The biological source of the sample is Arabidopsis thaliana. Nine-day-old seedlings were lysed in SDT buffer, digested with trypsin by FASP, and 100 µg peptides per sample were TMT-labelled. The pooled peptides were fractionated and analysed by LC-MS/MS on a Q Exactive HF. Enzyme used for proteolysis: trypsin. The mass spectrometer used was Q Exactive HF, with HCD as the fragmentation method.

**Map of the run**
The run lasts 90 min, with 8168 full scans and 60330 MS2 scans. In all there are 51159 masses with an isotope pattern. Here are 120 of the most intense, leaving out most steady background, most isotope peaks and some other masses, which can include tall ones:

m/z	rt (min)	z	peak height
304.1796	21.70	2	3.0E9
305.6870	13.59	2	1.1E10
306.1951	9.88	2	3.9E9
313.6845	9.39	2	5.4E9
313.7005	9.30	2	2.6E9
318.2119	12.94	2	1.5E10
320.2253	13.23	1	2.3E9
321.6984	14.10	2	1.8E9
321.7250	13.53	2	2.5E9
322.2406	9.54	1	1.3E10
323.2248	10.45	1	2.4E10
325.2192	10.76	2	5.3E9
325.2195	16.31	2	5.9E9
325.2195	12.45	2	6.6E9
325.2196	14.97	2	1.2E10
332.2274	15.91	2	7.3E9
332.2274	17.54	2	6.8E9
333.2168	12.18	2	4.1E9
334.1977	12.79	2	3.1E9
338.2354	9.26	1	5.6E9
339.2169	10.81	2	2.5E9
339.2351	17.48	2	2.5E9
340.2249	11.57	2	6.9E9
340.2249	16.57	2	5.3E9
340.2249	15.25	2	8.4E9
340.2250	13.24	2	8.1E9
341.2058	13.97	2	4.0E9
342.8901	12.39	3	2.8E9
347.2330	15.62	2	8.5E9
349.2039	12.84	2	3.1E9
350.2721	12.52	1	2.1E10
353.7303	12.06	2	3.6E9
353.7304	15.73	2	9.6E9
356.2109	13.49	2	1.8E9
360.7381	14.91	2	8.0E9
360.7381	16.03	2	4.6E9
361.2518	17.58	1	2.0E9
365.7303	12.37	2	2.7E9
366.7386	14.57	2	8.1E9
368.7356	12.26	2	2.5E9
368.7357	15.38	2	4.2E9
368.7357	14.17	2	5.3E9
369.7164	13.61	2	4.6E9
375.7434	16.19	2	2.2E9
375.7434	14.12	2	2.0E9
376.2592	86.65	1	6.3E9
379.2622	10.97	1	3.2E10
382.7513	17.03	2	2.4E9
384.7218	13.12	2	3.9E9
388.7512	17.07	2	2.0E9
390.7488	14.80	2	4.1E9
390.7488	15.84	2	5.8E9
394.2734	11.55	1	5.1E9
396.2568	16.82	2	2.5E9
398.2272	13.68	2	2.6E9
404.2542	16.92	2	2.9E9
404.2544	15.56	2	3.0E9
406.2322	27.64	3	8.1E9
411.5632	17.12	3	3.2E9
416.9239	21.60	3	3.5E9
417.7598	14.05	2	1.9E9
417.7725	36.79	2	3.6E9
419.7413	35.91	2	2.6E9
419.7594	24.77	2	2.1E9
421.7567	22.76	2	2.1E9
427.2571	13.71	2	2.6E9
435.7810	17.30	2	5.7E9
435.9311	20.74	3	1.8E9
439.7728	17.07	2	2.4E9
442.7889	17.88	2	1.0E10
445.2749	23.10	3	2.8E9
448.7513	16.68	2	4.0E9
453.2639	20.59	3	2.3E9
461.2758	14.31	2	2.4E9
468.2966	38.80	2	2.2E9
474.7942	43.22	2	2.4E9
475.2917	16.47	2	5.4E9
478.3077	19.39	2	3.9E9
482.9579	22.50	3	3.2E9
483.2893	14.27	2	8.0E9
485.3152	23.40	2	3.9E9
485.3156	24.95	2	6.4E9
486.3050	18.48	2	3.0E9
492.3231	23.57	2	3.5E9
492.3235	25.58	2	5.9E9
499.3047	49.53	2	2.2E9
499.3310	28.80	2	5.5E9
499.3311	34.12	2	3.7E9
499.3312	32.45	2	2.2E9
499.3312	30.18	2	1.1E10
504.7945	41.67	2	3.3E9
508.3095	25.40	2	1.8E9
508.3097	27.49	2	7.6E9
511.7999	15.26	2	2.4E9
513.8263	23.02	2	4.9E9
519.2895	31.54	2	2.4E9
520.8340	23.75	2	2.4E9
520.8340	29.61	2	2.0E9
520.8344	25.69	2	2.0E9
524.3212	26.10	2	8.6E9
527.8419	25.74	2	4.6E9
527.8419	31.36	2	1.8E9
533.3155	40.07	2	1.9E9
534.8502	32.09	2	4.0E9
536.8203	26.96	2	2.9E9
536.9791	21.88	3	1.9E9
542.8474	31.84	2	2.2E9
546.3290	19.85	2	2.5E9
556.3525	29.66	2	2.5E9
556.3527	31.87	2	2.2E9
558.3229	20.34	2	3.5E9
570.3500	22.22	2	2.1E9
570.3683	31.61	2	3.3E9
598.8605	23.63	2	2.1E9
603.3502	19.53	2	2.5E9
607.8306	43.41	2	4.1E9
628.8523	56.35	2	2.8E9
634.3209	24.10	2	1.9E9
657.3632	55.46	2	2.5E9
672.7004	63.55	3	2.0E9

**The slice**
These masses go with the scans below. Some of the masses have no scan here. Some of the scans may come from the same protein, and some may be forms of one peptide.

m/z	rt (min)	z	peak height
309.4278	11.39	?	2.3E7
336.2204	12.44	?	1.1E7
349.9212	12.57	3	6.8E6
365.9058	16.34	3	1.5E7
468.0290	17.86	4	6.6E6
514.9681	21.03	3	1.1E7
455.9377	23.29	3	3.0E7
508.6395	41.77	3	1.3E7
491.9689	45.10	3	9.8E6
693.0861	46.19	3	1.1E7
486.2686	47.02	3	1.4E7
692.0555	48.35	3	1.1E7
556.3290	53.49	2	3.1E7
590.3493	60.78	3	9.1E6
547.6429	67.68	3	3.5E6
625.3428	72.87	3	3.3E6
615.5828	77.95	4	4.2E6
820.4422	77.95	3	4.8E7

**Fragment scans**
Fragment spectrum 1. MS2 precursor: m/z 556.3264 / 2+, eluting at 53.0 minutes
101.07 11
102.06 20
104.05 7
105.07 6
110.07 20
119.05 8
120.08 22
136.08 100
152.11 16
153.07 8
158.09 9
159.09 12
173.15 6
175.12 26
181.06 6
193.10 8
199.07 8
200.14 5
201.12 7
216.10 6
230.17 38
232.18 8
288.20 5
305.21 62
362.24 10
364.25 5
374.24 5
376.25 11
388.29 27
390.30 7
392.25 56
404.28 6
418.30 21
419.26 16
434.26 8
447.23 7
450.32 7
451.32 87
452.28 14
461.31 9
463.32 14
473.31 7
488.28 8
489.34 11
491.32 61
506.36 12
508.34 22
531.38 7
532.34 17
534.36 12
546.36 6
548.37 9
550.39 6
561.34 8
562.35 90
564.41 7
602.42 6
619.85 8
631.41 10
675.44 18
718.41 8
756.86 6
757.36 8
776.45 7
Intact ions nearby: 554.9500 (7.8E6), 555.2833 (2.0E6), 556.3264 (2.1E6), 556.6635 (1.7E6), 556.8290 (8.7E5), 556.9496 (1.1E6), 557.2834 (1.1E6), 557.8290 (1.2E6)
Fragment matches: -
ID: no peptide assigned

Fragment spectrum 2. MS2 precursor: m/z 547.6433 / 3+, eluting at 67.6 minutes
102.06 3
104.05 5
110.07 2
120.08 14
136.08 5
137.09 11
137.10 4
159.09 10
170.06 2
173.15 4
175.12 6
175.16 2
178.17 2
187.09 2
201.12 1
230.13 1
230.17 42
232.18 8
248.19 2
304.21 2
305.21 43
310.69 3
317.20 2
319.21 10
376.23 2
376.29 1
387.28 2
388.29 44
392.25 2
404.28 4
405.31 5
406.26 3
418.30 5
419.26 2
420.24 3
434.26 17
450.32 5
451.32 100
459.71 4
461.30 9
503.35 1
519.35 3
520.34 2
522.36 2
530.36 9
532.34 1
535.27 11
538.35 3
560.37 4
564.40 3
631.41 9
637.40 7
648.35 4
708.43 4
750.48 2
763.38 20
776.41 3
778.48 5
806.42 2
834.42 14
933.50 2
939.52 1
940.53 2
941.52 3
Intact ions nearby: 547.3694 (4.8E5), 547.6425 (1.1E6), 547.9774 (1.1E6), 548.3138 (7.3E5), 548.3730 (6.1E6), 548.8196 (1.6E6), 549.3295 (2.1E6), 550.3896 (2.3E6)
Fragment matches:
451.32 y1 +K[TMTpro]
637.40 y2 +W
708.43 y3 +A
420.24 b1 +[TMTpro]-D
535.27 b2 +D
648.35 b3 +I
763.38 b4 +D
834.42 b5 +A
310.69 y2-17(2+)
392.25 a1
806.42 a5
159.09 imm(W)
305.21 whole tag
ID: [TMTpro]-DDIDAVAWK[TMTpro]
Confidence: very strong
Protein: Phragmoplastin DRP1C (DRP1C, Q8LF21)

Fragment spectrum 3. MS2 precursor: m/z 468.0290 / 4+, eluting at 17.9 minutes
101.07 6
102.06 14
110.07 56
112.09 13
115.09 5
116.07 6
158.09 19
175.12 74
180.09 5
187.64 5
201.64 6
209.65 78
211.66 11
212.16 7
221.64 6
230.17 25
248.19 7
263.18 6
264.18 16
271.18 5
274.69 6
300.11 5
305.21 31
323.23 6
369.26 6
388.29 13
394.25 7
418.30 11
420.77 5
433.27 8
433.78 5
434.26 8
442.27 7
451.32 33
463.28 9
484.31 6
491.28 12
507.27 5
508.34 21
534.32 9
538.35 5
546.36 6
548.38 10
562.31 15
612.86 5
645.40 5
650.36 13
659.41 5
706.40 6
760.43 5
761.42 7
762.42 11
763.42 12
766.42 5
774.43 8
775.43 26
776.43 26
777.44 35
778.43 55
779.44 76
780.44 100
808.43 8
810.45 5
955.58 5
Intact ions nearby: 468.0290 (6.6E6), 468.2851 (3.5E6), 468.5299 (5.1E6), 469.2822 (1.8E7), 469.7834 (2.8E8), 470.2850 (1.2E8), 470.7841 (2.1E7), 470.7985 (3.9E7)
Fragment matches:
451.32 y1 +K[TMTpro]
508.34 y2 +G
645.40 y3 +H
369.26 b1(2+) +[TMTpro]-K[TMTpro]
433.78 b2(2+) +E
484.31 b3(2+) +T
612.86 b5(2+) +QE
101.07 imm(Q)
102.06 imm(E)
110.07 imm(H)
305.21 whole tag
ID: [TMTpro]-K[TMTpro]ETQEHGK[TMTpro]
Confidence: strong
Protein: Jacalin-related lectin 5 (JAL5, Q9ZU23)

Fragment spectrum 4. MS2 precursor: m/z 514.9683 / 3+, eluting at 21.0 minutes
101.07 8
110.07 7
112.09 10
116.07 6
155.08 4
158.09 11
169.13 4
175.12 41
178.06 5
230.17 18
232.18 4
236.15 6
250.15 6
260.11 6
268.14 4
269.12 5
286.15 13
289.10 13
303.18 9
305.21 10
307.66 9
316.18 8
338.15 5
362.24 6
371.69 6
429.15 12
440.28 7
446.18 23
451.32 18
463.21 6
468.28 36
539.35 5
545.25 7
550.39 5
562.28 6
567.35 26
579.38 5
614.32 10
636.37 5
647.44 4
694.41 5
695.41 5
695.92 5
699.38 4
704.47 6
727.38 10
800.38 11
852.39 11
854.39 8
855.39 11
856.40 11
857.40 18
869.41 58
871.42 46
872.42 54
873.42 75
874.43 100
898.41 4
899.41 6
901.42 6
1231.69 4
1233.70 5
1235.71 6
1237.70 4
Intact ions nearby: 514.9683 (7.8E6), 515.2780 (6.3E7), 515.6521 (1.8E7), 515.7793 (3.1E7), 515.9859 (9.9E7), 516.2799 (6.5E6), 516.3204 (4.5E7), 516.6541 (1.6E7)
Fragment matches:
451.32 y1 +K[TMTpro]
550.39 y2 +V
647.44 y3 +P
704.47 y4 +G
362.24 b1 +[TMTpro]-G
250.15 b2(2+) +H
614.32 b3 +D
307.66 b3(2+)
371.69 b4(2+) +Q
101.07 imm(Q)
110.07 imm(H)
305.21 whole tag
ID: [TMTpro]-GHDQPGPVK[TMTpro]
Confidence: strong
Protein: UBP1-associated proteins 1A (UBA1A, Q9SHZ6)

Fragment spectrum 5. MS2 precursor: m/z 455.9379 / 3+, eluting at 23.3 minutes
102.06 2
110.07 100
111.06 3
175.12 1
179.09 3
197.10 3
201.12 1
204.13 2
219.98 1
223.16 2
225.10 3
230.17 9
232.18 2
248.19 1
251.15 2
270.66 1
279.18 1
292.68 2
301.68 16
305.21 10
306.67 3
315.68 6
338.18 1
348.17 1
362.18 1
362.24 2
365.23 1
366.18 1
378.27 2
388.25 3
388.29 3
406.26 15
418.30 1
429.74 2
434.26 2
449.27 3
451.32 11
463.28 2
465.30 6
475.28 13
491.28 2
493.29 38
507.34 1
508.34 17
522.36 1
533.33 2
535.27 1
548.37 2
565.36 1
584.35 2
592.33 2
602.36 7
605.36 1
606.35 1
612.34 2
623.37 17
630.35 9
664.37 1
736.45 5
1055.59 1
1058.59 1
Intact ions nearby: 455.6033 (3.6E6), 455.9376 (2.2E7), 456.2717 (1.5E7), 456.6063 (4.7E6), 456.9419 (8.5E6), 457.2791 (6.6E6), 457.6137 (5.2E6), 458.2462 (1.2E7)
Fragment matches:
451.32 y1 +K[TMTpro]
508.34 y2 +G
623.37 y3 +D
736.45 y4 +L
406.26 b1 +[TMTpro]-T
493.29 b2 +S
630.35 b3 +H
315.68 b3(2+)
429.74 b5(2+) +LD
605.36 y3-18
606.35 y3-17
475.28 b2-18
612.34 b3-18
306.67 b3-18(2+)
378.27 a1
465.30 a2
602.36 a3
197.10 internal SH-28
223.16 internal HL-28
225.10 internal SH
251.15 internal HL
338.18 internal SHL
366.18 internal HLD
110.07 imm(H)
305.21 whole tag
ID: [TMTpro]-TSHLDGK[TMTpro]
Confidence: very strong
Protein: Peptidyl-prolyl cis-trans isomerase CYP40 (CYP40, Q9C566)

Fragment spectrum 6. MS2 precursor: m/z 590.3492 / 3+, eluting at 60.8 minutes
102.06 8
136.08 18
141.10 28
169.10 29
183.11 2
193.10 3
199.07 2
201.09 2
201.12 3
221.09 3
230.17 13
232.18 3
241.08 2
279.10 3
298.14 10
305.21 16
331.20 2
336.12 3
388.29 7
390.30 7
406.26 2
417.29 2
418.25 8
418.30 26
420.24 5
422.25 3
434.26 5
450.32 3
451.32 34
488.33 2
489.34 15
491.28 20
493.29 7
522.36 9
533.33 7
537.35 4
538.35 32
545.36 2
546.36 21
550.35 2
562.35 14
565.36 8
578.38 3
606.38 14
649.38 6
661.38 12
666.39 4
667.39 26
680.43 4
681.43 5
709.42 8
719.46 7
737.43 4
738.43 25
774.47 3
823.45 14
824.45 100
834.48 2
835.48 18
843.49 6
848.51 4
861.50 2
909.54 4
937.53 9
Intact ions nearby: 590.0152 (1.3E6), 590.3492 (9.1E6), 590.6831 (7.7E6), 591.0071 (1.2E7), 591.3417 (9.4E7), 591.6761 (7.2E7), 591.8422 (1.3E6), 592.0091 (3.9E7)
Fragment matches:
451.32 y1 +K[TMTpro]
522.36 y2 +A
680.43 y4 +SA
420.24 b1 +[TMTpro]-D
533.33 b2 +L
661.38 b3 +Q
774.47 b4 +L
861.50 b5 +S
666.39 y10-18(2+)
843.49 b5-18
102.06 imm(E)
305.21 whole tag
ID: [TMTpro]-DLQLSVESAAK[TMTpro]
Confidence: strong
Protein: Jasmonoyl--L-amino acid synthetase JAR1 (JAR1, Q9SKE2)
Further peaks fit a co-eluting peptide: [TMTpro]-LAGYDIPAESK[TMTpro] [z=3] - b2 489.34, y2 538.35, b3 546.36, y3 667.39, b4 709.42, y4 738.43, b5 824.45, y5 835.48, b6 937.53

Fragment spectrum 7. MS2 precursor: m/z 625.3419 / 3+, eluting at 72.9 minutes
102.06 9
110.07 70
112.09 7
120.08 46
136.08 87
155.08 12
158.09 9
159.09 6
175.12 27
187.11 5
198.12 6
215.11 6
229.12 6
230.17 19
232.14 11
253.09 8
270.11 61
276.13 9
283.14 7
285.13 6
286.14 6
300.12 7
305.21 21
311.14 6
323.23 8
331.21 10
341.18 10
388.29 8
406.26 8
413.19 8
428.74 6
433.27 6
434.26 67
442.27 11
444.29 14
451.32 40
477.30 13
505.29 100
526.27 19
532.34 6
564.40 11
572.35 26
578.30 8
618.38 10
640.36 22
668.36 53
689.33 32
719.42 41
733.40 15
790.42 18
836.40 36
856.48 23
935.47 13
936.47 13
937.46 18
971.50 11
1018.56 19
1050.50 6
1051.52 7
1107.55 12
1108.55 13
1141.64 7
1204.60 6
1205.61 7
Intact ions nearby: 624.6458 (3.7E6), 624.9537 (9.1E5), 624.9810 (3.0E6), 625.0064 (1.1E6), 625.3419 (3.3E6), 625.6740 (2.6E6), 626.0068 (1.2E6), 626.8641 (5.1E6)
Fragment matches:
175.12 y1 +R
232.14 y2 +G
331.21 y3 +V
444.29 y4 +I
572.35 y5 +Q
719.42 y6 +F
856.48 y7 +H
428.74 y7(2+)
971.50 y8 +D
434.26 b1 +[TMTpro]-E
505.29 b2 +A
618.38 b3 +L
733.40 b4 +D
790.42 b5 +G
578.30 b8(2+) +LDH
158.09 y1-17
215.11 y2-17
406.26 a1
477.30 a2
229.12 internal LD
253.09 internal DH
276.13 internal FQ
285.13 internal HF
286.14 internal LDG
413.19 internal HFQ
526.27 internal HFQI
102.06 imm(E)
110.07 imm(H)
112.09 imm(R-17)
120.08 imm(F)
305.21 whole tag
ID: [TMTpro]-EALDGLDHFQIVGR
Confidence: very strong
Protein: E3 ubiquitin-protein ligase UPL2 (UPL2, Q8H0T4)

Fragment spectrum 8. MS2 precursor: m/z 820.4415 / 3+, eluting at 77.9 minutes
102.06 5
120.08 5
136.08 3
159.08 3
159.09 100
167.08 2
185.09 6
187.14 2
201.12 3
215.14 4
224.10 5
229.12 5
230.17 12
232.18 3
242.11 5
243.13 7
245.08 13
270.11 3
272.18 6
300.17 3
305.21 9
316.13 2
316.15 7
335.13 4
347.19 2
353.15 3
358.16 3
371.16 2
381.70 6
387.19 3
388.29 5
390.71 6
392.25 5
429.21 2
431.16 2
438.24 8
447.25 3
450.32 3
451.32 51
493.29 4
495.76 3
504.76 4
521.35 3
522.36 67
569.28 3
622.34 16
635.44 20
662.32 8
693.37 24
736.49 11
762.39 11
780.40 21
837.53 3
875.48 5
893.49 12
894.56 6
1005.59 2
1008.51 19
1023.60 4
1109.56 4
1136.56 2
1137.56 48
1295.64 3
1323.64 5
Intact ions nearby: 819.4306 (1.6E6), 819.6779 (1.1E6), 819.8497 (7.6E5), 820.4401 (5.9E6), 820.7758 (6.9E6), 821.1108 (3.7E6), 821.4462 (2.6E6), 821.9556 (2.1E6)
Fragment matches:
451.32 y1 +K[TMTpro]
522.36 y2 +A
635.44 y3 +L
736.49 y4 +T
837.53 y5 +T
894.56 y6 +G
1023.60 y7 +E
392.25 b1 +[TMTpro]-S
493.29 b2 +T
622.34 b3 +E
693.37 b4 +A
780.40 b5 +S
893.49 b6 +L
1008.51 b7 +D
1137.56 b8 +E
1323.64 b9 +W
1005.59 y7-18
762.39 b5-18
875.48 b6-18
1109.56 a8
1295.64 a9
159.08 internal AS
187.14 internal TL-28
201.12 internal SL
215.14 internal TL
229.12 internal LD
243.13 internal LE
245.08 internal DE
272.18 internal WL-28
300.17 internal WL
316.13 internal EW
316.15 internal SLD
358.16 internal LDE
387.19 internal ASLD
429.21 internal EWL
431.16 internal DEW
102.06 imm(E)
159.09 imm(W)
305.21 whole tag
ID: [TMTpro]-STEASLDEWLEGTTLAK[TMTpro]
Confidence: very strong
Protein: Translocon-associated protein subunit alpha (At2g21160, P45434)

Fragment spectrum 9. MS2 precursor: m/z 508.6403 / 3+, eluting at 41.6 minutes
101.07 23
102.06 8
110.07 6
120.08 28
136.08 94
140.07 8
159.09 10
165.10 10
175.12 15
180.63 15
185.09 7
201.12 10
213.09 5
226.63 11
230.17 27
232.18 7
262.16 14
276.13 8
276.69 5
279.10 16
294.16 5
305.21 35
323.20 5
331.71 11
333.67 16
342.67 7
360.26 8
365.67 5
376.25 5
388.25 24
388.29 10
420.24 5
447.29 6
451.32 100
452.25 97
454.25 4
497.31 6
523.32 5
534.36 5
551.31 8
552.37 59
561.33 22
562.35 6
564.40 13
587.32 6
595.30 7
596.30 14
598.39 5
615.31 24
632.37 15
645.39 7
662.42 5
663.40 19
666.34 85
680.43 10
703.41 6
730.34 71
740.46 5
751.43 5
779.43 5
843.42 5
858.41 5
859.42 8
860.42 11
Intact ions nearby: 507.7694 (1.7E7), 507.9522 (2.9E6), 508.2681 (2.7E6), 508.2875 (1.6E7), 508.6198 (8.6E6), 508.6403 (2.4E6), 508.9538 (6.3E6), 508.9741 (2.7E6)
Fragment matches:
451.32 y1 +K[TMTpro]
564.40 y2 +L
376.25 b1 +[TMTpro]-A
447.29 b2 +A
561.33 b3 +N
632.37 b4 +A
703.41 b5 +A
101.07 imm(Q)
102.06 imm(E)
305.21 whole tag
ID: [TMTpro]-AANAAEQLK[TMTpro]
Confidence: strong
Protein: E3 ubiquitin-protein ligase UPL2 (UPL2, Q8H0T4) (or a close relative)

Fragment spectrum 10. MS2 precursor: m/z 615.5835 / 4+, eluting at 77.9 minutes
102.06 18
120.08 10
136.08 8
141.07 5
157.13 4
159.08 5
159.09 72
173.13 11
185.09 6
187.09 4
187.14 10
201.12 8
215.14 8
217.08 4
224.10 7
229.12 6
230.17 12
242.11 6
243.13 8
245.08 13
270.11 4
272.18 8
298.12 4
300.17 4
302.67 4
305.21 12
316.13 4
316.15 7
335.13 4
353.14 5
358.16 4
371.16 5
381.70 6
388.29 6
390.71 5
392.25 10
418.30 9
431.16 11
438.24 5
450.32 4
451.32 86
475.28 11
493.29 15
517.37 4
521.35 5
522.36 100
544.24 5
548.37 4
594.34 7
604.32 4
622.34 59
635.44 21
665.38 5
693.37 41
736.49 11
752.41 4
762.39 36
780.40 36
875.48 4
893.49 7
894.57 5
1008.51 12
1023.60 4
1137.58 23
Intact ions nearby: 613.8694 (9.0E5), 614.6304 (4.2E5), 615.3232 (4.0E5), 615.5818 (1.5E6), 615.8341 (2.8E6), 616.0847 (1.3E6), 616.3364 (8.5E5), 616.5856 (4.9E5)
The same neutral mass as scan 8, in a different charge state and at about the same time. Shared peaks include scan 8's b5, b6, b7, y1, y2, y3, y4 and y7.
Fragment matches:
451.32 y1 +K[TMTpro]
522.36 y2 +A
635.44 y3 +L
736.49 y4 +T
1023.60 y7 +EGT
392.25 b1 +[TMTpro]-S
493.29 b2 +T
622.34 b3 +E
693.37 b4 +A
780.40 b5 +S
893.49 b6 +L
1008.51 b7 +D
475.28 b2-18
604.32 b3-18
762.39 b5-18
875.48 b6-18
594.34 a3
665.38 a4
752.41 a5
141.07 internal AS-18
159.08 internal AS
173.13 internal SL-28
187.14 internal TL-28
201.12 internal SL
215.14 internal TL
217.08 internal DE-28
229.12 internal LD
243.13 internal LE
245.08 internal DE
272.18 internal WL-28
298.12 internal EW-18
300.17 internal WL
316.13 internal EW
316.15 internal SLD
358.16 internal LDE
431.16 internal DEW
544.24 internal LDEW
102.06 imm(E)
159.09 imm(W)
305.21 whole tag
ID: [TMTpro]-STEASLDEWLEGTTLAK[TMTpro]
Confidence: very strong
Protein: Translocon-associated protein subunit alpha (At2g21160, P45434)

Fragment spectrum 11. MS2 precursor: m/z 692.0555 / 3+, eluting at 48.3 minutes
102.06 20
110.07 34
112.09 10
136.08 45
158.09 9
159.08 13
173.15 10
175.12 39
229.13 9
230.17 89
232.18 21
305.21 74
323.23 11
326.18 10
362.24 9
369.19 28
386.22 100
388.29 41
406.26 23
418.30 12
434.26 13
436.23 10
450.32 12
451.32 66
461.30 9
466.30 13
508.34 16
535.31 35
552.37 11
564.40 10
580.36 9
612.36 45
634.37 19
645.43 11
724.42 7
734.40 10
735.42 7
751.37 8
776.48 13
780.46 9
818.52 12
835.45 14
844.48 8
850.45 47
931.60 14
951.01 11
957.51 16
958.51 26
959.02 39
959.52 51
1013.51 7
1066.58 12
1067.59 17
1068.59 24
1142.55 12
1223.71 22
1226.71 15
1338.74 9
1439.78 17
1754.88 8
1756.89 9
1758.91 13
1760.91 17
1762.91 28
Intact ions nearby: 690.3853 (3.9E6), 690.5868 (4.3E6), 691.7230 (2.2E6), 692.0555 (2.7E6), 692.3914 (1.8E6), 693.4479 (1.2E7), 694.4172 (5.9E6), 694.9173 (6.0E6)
Fragment matches:
175.12 y1 +R
386.22 y4 +PGG
818.52 y5 +K[TMTpro]
931.60 y6 +L
466.30 y6(2+)
1223.71 y8 +YE
612.36 y8(2+)
1338.74 y9 +D
1439.78 y10 +T
406.26 b1 +[TMTpro]-T
535.31 b2 +E
634.37 b3 +V
735.42 b4 +T
850.45 b5 +D
1013.51 b6 +Y
1142.55 b7 +E
844.48 b9(2+) +LK[TMTpro]
158.09 y1-17
369.19 y4-17
102.06 imm(E)
112.09 imm(R-17)
136.08 imm(Y)
305.21 whole tag
ID: [TMTpro]-TEVTDYELK[TMTpro]PGGR selected as M+1
Confidence: very strong
Protein: E3 ubiquitin-protein ligase UPL2 (UPL2, Q8H0T4) (or a close relative)

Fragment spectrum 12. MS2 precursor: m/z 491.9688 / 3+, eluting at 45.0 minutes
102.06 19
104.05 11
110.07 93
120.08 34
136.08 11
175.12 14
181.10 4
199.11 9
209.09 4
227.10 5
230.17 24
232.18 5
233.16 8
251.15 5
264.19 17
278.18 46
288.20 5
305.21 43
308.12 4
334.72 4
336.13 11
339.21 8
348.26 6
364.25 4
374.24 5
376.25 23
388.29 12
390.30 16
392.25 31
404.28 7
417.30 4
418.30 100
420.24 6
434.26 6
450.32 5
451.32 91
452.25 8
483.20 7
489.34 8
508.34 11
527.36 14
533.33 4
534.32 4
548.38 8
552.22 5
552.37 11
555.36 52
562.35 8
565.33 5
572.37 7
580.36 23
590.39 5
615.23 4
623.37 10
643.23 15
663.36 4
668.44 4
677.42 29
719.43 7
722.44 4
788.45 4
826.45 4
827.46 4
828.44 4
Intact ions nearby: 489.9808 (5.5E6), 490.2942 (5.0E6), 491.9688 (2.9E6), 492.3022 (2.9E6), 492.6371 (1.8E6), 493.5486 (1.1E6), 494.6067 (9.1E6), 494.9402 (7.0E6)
Fragment matches:
451.32 y1 +K[TMTpro]
580.36 y2 +E
677.42 y3 +P
339.21 y3(2+)
418.30 b1 +[TMTpro]-L
555.36 b2 +H
278.18 b2(2+)
668.44 b3 +L
334.72 b3(2+)
562.35 y2-18
788.45 y4-18
390.30 a1
527.36 a2
199.11 internal EP-28
209.09 internal EP-18
227.10 internal EP
251.15 internal HL
102.06 imm(E)
110.07 imm(H)
305.21 whole tag
ID: [TMTpro]-LHLEPEK[TMTpro]
Confidence: very strong
Protein: Phragmoplastin DRP1C (DRP1C, Q8LF21)

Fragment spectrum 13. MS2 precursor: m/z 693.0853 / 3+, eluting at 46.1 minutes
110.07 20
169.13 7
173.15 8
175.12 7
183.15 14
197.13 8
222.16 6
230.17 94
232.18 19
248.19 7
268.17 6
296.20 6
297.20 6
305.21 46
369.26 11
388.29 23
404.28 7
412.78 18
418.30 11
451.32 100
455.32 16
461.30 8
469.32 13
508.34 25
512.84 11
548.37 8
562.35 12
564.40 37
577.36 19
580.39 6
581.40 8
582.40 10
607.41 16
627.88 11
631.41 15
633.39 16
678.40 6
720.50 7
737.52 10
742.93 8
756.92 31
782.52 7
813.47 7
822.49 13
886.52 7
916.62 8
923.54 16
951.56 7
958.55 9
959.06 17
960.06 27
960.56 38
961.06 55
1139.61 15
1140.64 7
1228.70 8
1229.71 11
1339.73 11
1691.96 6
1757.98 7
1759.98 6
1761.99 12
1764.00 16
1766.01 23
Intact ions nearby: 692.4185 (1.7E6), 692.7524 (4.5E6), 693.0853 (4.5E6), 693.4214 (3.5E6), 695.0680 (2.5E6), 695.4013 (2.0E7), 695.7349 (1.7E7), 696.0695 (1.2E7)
Fragment matches:
451.32 y1 +K[TMTpro]
564.40 y2 +L
822.49 y4 +EE
923.54 y5 +T
1139.61 y7 +SE
1339.73 y9 +SI
737.52 b1 +[TMTpro]-K[TMTpro]
369.26 b1(2+)
412.78 b2(2+) +S
469.32 b3(2+) +I
512.84 b4(2+) +S
577.36 b5(2+) +E
627.88 b6(2+) +T
756.92 b8(2+) +EE
813.47 b9(2+) +L
305.21 whole tag
ID: [TMTpro]-K[TMTpro]SISETEELK[TMTpro] selected as M+1
Confidence: very strong
Protein: Phragmoplastin DRP1C (DRP1C, Q8LF21) (or a close relative)

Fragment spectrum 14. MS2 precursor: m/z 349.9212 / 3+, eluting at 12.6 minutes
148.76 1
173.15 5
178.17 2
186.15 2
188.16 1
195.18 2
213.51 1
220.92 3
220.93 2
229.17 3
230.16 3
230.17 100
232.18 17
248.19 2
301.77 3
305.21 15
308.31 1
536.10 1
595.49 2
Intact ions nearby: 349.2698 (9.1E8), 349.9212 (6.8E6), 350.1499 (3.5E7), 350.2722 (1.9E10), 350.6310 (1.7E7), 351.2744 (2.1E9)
Fragment matches: -
ID: no confident match

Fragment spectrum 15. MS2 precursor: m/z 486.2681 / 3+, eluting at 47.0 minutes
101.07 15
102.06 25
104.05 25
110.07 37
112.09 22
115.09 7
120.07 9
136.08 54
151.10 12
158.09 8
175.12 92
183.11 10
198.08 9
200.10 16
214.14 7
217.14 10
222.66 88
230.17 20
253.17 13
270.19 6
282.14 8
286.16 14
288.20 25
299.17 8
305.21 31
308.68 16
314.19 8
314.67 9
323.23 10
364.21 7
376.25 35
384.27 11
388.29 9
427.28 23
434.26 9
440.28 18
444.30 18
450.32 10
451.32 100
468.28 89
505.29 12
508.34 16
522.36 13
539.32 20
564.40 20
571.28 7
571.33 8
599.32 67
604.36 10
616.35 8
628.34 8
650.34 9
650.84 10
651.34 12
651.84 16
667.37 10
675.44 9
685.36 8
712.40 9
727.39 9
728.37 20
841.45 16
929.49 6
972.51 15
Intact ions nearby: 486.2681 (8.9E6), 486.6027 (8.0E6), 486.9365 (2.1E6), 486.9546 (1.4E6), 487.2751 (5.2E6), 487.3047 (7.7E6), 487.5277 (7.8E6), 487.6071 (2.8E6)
Fragment matches:
175.12 y1 +R
444.30 y3 +LR
222.66 y3(2+)
616.35 y5 +GD
308.68 y5(2+)
468.28 b1 +[TMTpro]-Y
599.32 b2 +M
712.40 b3 +I
841.45 b4 +E
158.09 y1-17
314.19 y2-17
427.28 y3-17
214.14 y3-17(2+)
728.37 y6-17
440.28 a1
571.33 a2
270.19 internal LR
102.06 imm(E)
104.05 imm(M)
112.09 imm(R-17)
136.08 imm(Y)
305.21 whole tag
ID: [TMTpro]-YMIEGDLRR
Confidence: very strong
Protein: Small ribosomal subunit protein uS13c (RPS13, P42732)

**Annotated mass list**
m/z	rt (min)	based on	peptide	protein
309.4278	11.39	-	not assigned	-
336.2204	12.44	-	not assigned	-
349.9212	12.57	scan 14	not assigned	-
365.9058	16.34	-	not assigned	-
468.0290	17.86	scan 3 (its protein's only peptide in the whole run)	[TMTpro]-K[TMTpro]ETQEHGK[TMTpro]	JAL5 (rests on one peptide)
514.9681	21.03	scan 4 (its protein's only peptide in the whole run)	[TMTpro]-GHDQPGPVK[TMTpro]	UBA1A (rests on one peptide)
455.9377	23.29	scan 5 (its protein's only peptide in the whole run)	[TMTpro]-TSHLDGK[TMTpro]	CYP40 (rests on one peptide)
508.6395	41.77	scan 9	[TMTpro]-AANAAEQLK[TMTpro]	UPL2 (or a close relative)
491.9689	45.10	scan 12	[TMTpro]-LHLEPEK[TMTpro]	DRP1C
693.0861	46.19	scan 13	[TMTpro]-K[TMTpro]SISETEELK[TMTpro] selected as M+1	DRP1C (or a close relative)
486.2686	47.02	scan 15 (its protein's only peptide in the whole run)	[TMTpro]-YMIEGDLRR	RPS13 (rests on one peptide)
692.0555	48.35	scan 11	[TMTpro]-TEVTDYELK[TMTpro]PGGR selected as M+1	UPL2 (or a close relative)
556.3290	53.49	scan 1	not assigned	-
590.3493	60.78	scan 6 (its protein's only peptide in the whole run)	[TMTpro]-DLQLSVESAAK[TMTpro]	JAR1 (rests on one peptide)
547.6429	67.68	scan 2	[TMTpro]-DDIDAVAWK[TMTpro]	DRP1C
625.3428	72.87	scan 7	[TMTpro]-EALDGLDHFQIVGR	UPL2
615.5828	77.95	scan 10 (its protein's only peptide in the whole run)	[TMTpro]-STEASLDEWLEGTTLAK[TMTpro]	At2g21160 (rests on one peptide)
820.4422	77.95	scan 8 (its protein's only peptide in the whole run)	[TMTpro]-STEASLDEWLEGTTLAK[TMTpro]	At2g21160 (rests on one peptide)

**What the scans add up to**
- Scans 2, 12 and 13: 3 peptides of Phragmoplastin DRP1C (DRP1C, Q8LF21). These scans cover residues 440-449, 496-502 and 606-614 of its 614 residues. 1 of the peptides could also come from a close relative.
- Scans 7, 9 and 11: 3 peptides of E3 ubiquitin-protein ligase UPL2 (UPL2, Q8H0T4). These scans cover residues 2000-2008, 2223-2236 and 3466-3478 of its 3658 residues. 2 of the peptides could also come from a close relative.